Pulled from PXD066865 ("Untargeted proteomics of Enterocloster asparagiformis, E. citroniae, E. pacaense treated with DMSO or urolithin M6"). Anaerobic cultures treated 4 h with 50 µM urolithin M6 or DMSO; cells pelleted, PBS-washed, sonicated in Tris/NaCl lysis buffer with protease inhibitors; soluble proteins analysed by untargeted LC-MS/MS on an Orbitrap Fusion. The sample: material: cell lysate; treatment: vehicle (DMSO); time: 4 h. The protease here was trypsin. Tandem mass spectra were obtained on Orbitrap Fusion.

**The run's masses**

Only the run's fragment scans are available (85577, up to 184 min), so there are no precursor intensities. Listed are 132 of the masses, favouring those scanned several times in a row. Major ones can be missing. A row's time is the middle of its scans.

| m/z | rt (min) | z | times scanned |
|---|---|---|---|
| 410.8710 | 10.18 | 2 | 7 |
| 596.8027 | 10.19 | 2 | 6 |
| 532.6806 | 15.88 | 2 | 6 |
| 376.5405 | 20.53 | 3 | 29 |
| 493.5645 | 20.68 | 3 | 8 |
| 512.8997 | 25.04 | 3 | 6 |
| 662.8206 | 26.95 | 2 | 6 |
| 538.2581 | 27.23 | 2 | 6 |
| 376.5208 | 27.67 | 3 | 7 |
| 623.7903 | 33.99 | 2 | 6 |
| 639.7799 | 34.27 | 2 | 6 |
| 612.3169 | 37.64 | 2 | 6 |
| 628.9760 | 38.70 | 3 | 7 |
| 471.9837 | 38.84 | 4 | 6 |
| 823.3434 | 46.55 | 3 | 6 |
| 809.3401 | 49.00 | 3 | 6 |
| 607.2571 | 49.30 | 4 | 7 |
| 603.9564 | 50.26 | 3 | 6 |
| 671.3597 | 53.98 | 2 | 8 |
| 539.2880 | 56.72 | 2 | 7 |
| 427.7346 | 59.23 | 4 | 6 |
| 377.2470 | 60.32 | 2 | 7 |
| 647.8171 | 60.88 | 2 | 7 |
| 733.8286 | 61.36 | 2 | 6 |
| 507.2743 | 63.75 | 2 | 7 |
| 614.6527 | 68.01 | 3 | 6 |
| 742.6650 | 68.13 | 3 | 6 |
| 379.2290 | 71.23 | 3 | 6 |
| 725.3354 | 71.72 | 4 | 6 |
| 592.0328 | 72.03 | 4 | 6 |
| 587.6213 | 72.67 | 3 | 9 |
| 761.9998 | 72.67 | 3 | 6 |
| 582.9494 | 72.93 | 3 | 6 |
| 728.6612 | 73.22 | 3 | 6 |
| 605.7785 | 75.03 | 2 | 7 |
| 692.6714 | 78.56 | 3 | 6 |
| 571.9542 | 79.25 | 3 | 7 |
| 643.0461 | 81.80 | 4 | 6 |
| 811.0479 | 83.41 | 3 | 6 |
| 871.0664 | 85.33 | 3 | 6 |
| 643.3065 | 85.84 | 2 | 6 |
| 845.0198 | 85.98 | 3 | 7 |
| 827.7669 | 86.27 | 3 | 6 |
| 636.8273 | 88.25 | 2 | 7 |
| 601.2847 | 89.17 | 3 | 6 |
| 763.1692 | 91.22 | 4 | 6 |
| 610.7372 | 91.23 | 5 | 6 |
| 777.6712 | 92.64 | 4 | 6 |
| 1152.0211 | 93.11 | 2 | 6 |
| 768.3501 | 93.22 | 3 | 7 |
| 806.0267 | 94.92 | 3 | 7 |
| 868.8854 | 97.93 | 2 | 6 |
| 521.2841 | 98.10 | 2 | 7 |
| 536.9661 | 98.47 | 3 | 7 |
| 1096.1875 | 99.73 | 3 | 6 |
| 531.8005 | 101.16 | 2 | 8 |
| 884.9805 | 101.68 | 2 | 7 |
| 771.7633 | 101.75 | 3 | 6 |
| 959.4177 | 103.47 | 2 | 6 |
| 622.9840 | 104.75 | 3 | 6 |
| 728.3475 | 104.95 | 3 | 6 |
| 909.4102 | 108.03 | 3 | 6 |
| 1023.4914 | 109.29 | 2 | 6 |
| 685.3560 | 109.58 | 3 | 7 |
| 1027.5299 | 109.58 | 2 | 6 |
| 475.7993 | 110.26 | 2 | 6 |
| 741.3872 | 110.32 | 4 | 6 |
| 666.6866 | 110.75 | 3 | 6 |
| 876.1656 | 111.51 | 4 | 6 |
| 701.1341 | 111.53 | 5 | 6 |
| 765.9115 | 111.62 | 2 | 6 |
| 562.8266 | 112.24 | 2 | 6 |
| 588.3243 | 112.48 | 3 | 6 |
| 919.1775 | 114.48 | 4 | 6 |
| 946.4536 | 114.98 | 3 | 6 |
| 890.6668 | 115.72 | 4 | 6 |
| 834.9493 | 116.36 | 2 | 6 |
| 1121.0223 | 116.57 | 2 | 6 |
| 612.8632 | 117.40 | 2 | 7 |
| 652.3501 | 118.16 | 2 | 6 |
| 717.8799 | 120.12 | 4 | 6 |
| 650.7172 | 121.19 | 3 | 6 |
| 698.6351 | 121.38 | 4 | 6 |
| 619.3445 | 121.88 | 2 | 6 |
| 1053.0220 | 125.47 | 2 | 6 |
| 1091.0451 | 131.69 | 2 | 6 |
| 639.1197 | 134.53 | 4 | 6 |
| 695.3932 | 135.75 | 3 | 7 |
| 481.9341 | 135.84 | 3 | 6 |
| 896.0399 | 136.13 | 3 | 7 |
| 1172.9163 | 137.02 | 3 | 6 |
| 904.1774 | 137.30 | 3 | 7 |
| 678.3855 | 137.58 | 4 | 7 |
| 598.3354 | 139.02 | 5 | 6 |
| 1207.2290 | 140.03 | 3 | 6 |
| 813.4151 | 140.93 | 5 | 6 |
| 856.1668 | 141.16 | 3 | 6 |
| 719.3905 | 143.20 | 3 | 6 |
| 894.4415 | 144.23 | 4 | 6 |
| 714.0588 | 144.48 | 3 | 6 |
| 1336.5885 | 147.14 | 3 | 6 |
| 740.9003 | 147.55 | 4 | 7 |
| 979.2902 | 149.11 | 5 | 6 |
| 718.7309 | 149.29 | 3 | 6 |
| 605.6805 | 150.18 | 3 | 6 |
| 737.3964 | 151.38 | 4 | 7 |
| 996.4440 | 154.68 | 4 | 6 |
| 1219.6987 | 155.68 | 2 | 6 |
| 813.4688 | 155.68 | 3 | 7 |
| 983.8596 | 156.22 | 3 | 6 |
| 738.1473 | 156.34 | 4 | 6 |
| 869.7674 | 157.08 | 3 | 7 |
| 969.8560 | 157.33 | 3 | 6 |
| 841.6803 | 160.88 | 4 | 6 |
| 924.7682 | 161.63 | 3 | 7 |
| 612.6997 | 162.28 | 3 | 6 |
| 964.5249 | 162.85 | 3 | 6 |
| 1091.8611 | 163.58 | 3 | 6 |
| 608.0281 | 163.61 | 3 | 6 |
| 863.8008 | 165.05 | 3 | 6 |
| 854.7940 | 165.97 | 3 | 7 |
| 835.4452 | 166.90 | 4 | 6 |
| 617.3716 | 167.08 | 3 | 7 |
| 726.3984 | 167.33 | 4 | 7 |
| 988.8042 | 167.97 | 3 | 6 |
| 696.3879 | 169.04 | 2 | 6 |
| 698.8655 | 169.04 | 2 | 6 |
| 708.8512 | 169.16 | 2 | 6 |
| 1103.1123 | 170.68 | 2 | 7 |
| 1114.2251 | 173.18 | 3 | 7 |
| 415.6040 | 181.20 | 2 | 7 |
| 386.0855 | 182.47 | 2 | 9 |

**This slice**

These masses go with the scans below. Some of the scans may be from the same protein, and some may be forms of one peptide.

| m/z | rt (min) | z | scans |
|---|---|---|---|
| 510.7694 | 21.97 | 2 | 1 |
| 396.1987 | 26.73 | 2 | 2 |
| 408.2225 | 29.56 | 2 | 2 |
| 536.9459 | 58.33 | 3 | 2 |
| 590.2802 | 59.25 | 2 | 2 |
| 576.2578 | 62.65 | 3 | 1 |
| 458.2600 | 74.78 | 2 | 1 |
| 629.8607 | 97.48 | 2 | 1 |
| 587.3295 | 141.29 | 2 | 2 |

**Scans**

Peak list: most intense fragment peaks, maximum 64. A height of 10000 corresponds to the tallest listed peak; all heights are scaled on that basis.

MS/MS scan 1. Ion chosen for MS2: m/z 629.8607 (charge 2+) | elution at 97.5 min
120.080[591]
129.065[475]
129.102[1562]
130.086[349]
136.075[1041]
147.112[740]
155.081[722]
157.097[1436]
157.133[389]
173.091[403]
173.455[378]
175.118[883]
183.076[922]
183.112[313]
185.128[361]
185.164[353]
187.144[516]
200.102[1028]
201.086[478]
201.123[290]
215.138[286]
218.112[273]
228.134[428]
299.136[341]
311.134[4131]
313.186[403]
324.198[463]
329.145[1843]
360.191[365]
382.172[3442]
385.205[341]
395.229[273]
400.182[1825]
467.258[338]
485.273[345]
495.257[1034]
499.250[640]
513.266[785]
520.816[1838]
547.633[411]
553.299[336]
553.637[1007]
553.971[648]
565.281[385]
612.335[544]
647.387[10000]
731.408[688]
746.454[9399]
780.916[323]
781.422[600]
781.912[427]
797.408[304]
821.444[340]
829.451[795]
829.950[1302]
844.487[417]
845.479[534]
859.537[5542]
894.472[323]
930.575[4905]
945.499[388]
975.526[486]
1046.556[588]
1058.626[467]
What each peak is: imm(Y) 136.075 | internal AI-CO 157.133 | a2 173.091 | y1 175.118 | b2-H2O 183.076 | internal AI 185.128 | internal AQ 200.102 | b2 201.086 | b3-H2O 311.134 | internal QAI 313.186 | y5++ 324.198 | b3 329.145 | internal VPY 360.191 | b4-H2O 382.172 | b4 400.182 | a5 485.273 | b5-H2O 495.257 | b5 513.266 | b6 612.335 | y5 647.387 | y6 746.454 | y7 859.537 | y8 930.575 | y9 1058.626
Proposed peptides:
  EAQAIVPYVIR (0.99)
From: nicotinamidase (ABID13_001094, A0A3E2VLE9, Enterocloster citroniae)

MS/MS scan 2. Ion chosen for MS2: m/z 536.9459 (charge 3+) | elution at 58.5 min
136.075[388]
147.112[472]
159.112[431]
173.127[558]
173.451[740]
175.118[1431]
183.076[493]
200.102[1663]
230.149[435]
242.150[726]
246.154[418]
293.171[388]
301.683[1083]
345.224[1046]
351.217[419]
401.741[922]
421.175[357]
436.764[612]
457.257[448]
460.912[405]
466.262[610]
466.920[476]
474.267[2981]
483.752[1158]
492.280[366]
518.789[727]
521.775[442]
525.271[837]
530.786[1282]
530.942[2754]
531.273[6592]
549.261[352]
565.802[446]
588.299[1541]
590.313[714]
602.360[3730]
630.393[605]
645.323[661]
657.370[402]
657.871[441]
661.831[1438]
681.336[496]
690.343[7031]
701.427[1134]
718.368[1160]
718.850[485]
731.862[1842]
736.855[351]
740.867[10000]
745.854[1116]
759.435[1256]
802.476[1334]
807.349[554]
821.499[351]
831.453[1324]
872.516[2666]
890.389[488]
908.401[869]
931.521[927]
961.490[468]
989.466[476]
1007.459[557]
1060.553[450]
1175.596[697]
What each peak is: y1 175.118 | b2 230.149 | y2 246.154 | y5-NH3++ 293.171 | y5++ 301.683 | y3 345.224 | y6++ 351.217 | y7++ 401.741 | y8-H2O++ 457.257 | y8++ 466.262 | y4 474.267 | y9-H2O++ 521.775 | y9++ 530.786 | precursor-H2O+++ 530.942 | precursor-NH3+++ 531.273 | b5 549.261 | y10++ 588.299 | y5 602.360 | y11++ 661.831 | y12-H2O++ 681.336 | y12++ 690.343 | y6 701.427 | y13-H2O++ 731.862 | y13++ 740.867 | y7 802.476 | b7 807.349 | b8-H2O 890.389 | b8 908.401 | y8 931.521 | b9-H2O 989.466 | b9 1007.459 | y9 1060.553 | y10 1175.596
Proposed peptides:
  KTGFDEETVKEVAR (0.99)
From: Uridylate kinase (pyrH, A0A3E2VGH9, Enterocloster citroniae)

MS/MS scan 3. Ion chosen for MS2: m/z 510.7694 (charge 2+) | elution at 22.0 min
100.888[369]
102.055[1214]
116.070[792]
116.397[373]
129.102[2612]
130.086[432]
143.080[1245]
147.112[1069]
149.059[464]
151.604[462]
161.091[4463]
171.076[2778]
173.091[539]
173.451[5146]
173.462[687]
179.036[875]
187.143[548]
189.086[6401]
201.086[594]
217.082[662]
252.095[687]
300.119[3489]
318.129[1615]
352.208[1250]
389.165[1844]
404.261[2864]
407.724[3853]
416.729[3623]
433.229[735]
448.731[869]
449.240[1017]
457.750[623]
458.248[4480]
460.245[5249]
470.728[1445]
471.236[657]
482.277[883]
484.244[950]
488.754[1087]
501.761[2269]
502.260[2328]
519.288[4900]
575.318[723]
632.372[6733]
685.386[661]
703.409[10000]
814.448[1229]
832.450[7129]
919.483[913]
What each peak is: imm(E) 102.055 | y1-H2O 129.102 | y1-NH3 130.086 | y1 147.112 | a2 161.091 | b2-H2O 171.076 | internal EA-CO 173.091 | b2 189.086 | internal EA 201.086 | internal SE 217.082 | b3-H2O 300.119 | b3 318.129 | y6++ 352.208 | b4 389.165 | y3 404.261 | y7-H2O++ 407.724 | y7++ 416.729 | y8++ 460.245 | b5-H2O 484.244 | precursor-H2O++ 501.761 | precursor-H2O++ isotope 502.260 | y4 519.288 | y5 632.372 | y6 703.409 | y7-H2O 814.448 | y7 832.450 | y8 919.483
Proposed peptides:
  TSEAIDRTK (0.99)
From: Uridylate kinase (pyrH, A0A3E2VGH9, Enterocloster citroniae)

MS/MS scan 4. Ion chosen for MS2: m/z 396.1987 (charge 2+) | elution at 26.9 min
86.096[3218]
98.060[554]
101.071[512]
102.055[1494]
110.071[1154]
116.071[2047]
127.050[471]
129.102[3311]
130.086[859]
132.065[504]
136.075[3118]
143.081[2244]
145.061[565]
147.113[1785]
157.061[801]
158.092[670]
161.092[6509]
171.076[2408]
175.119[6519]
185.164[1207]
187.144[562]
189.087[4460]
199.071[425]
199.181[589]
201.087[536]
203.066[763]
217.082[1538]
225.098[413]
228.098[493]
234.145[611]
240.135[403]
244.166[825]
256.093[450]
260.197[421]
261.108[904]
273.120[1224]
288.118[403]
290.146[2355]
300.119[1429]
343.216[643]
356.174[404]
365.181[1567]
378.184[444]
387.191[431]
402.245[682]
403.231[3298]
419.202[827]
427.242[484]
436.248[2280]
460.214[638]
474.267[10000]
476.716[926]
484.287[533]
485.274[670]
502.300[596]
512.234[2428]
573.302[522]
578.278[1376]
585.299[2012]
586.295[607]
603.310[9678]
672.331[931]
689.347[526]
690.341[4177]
Compared with scan 3, this peptide measures about 229.14 Da lighter. The peaks in common include that scan's b2. Moved by the same mass: that scan's y3 to 175.119 (y1 here), y4 to 290.146 (y2 here), y5 to 403.231 (y3 here), y6 to 474.267 (y4 here), y7 to 603.310 (y5 here).
What each peak is: imm(L/I) 86.096 | imm(E) 102.055 | y1-NH3 158.092 | a2 161.092 | b2-H2O 171.076 | y1 175.119 | b2 189.087 | internal SE-H2O 199.071 | internal EA 201.087 | internal SE 217.082 | y2-NH3 273.120 | internal SEA 288.118 | y2 290.146 | b3-H2O 300.119 | precursor-H2O++ 387.191 | y3 403.231 | y4 474.267 | y5-H2O 585.299 | y5 603.310 | y6-H2O 672.331 | y6 690.341
Proposed peptides:
  TSEAIDR (0.99)
From: Uridylate kinase (pyrH, A0A3E2VGH9, Enterocloster citroniae)

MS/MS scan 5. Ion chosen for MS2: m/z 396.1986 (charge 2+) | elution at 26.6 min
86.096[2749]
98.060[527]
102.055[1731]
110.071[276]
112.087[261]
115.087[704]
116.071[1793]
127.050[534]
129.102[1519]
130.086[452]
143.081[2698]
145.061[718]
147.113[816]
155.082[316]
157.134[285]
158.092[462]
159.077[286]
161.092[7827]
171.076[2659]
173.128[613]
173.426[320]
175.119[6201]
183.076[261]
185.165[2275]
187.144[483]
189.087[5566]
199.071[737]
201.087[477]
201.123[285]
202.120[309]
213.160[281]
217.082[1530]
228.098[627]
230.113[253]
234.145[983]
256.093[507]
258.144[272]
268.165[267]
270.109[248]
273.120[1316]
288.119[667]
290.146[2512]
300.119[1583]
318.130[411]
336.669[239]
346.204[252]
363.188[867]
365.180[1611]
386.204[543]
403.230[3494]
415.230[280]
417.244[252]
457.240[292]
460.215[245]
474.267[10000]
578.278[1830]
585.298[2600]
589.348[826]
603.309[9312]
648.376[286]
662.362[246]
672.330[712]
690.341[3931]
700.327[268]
Same precursor as scan 4 and at about the same time. Shared peaks include that scan's b2, y1, y2, y3, y4, y5 and y6.
What each peak is: imm(L/I) 86.096 | imm(E) 102.055 | imm(R-NH3) 112.087 | y1-NH3 158.092 | a2 161.092 | b2-H2O 171.076 | y1 175.119 | internal EA-H2O 183.076 | b2 189.087 | internal SE-H2O 199.071 | internal EA 201.087 | internal SE 217.082 | internal SEA-H2O 270.109 | y2-NH3 273.120 | internal SEA 288.119 | y2 290.146 | b3-H2O 300.119 | b3 318.130 | y6-H2O++ 336.669 | y3-NH3 386.204 | y3 403.230 | y4-NH3 457.240 | y4 474.267 | y5-H2O 585.298 | y5 603.309 | y6-H2O 672.330 | y6 690.341
Proposed peptides:
  TSEAIDR (0.99)
From: Uridylate kinase (pyrH, A0A3E2VGH9, Enterocloster citroniae)

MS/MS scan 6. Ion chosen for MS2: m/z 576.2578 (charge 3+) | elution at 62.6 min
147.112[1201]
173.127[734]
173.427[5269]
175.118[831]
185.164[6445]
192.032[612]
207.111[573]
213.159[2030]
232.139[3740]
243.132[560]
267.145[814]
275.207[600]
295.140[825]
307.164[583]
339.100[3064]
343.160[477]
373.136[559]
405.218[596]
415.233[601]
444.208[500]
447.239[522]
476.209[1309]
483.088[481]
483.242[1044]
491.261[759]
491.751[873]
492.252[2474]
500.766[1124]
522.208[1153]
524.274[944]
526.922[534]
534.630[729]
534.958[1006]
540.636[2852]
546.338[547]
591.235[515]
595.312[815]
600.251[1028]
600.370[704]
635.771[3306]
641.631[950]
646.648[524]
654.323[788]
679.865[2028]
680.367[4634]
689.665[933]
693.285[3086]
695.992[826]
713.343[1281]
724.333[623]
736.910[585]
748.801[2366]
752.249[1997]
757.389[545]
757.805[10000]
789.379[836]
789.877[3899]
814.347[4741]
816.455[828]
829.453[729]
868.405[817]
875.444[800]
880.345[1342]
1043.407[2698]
What each peak is: nothing assigned
Proposed peptides: no reliable match

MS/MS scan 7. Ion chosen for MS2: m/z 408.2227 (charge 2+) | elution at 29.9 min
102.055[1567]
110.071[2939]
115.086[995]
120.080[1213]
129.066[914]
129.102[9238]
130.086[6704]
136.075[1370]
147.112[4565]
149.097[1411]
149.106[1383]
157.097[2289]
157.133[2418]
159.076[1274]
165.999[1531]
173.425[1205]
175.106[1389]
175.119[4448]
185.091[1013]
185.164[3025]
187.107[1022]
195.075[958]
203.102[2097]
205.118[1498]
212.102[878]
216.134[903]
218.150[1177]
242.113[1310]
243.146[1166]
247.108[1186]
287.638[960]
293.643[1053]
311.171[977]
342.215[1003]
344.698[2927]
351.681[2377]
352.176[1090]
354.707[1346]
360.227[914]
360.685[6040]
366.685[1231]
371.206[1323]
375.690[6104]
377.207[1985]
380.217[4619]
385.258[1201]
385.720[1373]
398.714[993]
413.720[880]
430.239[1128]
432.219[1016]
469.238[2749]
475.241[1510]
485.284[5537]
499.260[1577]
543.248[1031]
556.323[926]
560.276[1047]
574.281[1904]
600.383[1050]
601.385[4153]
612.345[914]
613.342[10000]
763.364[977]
What each peak is: a2 175.106 | y1 175.119 | b2-H2O 185.091 | b2 203.102 | b3-H2O 242.113 | y4++ 243.146 | internal PNV 311.171 | y3-NH3 371.206 | y4 485.284 | y5 556.323 | y6 613.342
Proposed peptides:
  TTGAPNVR (0.70)
From: HDIG domain-containing protein (ABID13_003594, A0A3E2VS07, Enterocloster citroniae), if the peptide is right

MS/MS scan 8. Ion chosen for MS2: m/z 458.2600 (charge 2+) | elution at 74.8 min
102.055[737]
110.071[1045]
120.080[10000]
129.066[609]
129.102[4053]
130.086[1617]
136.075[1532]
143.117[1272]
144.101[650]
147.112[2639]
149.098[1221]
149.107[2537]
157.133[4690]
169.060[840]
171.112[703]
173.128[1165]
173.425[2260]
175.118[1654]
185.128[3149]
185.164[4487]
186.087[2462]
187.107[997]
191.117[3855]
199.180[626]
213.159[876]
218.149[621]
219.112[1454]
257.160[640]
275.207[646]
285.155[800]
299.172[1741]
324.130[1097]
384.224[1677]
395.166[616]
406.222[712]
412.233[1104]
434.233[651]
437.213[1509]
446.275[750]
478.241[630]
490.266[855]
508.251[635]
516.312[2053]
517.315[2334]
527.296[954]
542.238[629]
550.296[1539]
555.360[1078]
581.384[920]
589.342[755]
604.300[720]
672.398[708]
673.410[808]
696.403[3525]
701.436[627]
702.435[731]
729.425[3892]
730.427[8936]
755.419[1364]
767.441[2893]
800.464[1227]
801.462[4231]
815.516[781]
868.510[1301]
What each peak is: nothing assigned
Proposed peptides: not identified

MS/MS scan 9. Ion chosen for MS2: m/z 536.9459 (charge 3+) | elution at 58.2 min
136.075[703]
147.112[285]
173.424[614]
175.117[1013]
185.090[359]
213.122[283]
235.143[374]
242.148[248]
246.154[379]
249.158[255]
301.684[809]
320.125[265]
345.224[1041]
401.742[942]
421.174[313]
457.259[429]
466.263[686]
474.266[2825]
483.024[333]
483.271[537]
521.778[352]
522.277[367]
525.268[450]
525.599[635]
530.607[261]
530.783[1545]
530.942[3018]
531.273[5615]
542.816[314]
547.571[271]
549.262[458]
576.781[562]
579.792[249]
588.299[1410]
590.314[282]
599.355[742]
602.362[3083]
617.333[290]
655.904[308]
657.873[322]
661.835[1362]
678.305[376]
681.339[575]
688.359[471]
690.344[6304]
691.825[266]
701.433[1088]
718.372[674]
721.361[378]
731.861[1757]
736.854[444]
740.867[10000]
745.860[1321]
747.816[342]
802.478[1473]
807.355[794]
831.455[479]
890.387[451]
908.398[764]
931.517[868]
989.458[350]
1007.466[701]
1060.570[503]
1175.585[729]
Same precursor as scan 2 and at about the same time. Shared peaks include scan 2's y8++, y9, y9++, y10, y10++, y11++, y12++ and y13++.
What each peak is: y1 175.117 | b2-NH3 213.122 | y2 246.154 | y5++ 301.684 | internal GFD 320.125 | y3 345.224 | y7++ 401.742 | internal TGFD 421.174 | y8-H2O++ 457.259 | y8++ 466.263 | y4 474.266 | y9-H2O++ 521.778 | y9-NH3++ 522.277 | y9++ 530.783 | precursor-H2O+++ 530.942 | precursor-NH3+++ 531.273 | b5 549.262 | y10-NH3++ 579.792 | y10++ 588.299 | y5 602.362 | y11++ 661.835 | b6 678.305 | y12-H2O++ 681.339 | y12++ 690.344 | y6 701.433 | y13-H2O++ 731.861 | y13++ 740.867 | y7 802.478 | b7 807.355 | b8-H2O 890.387 | b8 908.398 | y8 931.517 | b9-H2O 989.458 | b9 1007.466 | y9 1060.570 | y10 1175.585
Proposed peptides:
  KTGFDEETVKEVAR (0.99)
From: Uridylate kinase (pyrH, A0A3E2VGH9, Enterocloster citroniae)

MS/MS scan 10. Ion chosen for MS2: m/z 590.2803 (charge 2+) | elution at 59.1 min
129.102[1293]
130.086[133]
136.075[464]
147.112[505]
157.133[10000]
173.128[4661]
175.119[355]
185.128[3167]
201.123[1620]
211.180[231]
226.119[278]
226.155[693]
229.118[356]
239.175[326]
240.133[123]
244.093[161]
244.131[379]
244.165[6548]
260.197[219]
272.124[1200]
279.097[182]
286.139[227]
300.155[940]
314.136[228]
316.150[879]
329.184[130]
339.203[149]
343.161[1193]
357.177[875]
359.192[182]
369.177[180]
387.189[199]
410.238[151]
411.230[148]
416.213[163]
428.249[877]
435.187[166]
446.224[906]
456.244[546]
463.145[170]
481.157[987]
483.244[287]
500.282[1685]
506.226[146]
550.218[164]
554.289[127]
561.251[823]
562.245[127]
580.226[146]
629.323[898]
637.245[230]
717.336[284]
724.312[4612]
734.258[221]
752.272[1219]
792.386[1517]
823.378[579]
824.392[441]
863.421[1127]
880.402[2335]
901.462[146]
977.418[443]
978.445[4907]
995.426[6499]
What each peak is: y1-H2O 129.102 | y1-NH3 130.086 | imm(Y) 136.075 | y1 147.112 | a2 157.133 | b2 185.128 | y2-H2O 226.155 | internal ID 229.118 | y2 244.165 | y5-H2O++ 272.124 | internal YD 279.097 | internal IDG 286.139 | b3 300.155 | a4 329.184 | b4 357.177 | y3 359.192 | a5 428.249 | internal DGVY 435.187 | y4 446.224 | b5 456.244 | internal YDSD 481.157 | y5 561.251 | y6 724.312 | y7 823.378 | y8 880.402 | y9-H2O 977.418 | y9 995.426
Proposed peptides:
  AIDGVYDSDPK (0.99)
From: Uridylate kinase (pyrH, A0A3E2VGH9, Enterocloster citroniae)
Probable co-eluting peptide: TVDAYEPVER (2+, m/z 589.79): y1 175.119 | b2 201.123 | b3 316.150 | b4 387.189 | y4 500.282 | y5 629.323 | y6 792.386 | y7 863.421 | y8 978.445

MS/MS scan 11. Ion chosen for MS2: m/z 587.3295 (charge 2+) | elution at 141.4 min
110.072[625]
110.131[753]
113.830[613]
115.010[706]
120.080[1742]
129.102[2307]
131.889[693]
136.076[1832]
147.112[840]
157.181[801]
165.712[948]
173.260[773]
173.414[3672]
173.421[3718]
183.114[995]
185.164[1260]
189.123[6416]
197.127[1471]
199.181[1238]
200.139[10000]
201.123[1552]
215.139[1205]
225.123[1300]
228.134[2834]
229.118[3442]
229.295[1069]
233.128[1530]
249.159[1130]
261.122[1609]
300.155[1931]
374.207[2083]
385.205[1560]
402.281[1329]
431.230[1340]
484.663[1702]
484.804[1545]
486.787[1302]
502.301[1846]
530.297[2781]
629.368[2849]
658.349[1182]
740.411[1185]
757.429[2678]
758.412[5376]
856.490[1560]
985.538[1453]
What each peak is: imm(Y) 136.076 | y2 189.123 | a2 200.139 | b2 228.134 | y3-H2O 300.155 | internal LPY 374.207 | internal GVVE 385.205 | internal PYIG 431.230 | internal PYIGV 530.297 | internal PYIGVV 629.368 | b6 658.349 | b7-NH3 740.411 | b7 757.429 | b8 856.490 | b9 985.538
Proposed peptides:
  NLPYIGVVELG (0.99)
From: Hypoxanthine phosphoribosyltransferase (hpt, C0DBI6, [Clostridium] asparagiforme)

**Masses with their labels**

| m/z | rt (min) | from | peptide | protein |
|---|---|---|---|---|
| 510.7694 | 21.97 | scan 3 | TSEAIDRTK | pyrH |
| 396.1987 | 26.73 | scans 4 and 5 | TSEAIDR | pyrH |
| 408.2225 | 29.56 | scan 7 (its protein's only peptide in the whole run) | TTGAPNVR (uncertain) | HDIG domain-containing protein (A0A3E2VS07), if the peptide is right (rests on one peptide) |
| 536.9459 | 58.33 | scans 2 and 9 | KTGFDEETVKEVAR | pyrH |
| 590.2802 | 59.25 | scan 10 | AIDGVYDSDPK | pyrH |
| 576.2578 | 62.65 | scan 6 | not assigned | - |
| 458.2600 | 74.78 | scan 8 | not assigned | - |
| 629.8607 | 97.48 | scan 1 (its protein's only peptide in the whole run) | EAQAIVPYVIR | nicotinamidase (A0A3E2VLE9) (rests on one peptide) |
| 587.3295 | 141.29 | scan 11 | NLPYIGVVELG | hpt |

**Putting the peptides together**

- Scans 2, 3, 4, 5, 9 and 10: 4 peptides of Uridylate kinase (pyrH, A0A3E2VGH9, Enterocloster citroniae). These scans cover residues 20-33, 59-67 and 158-168 of its 233 residues.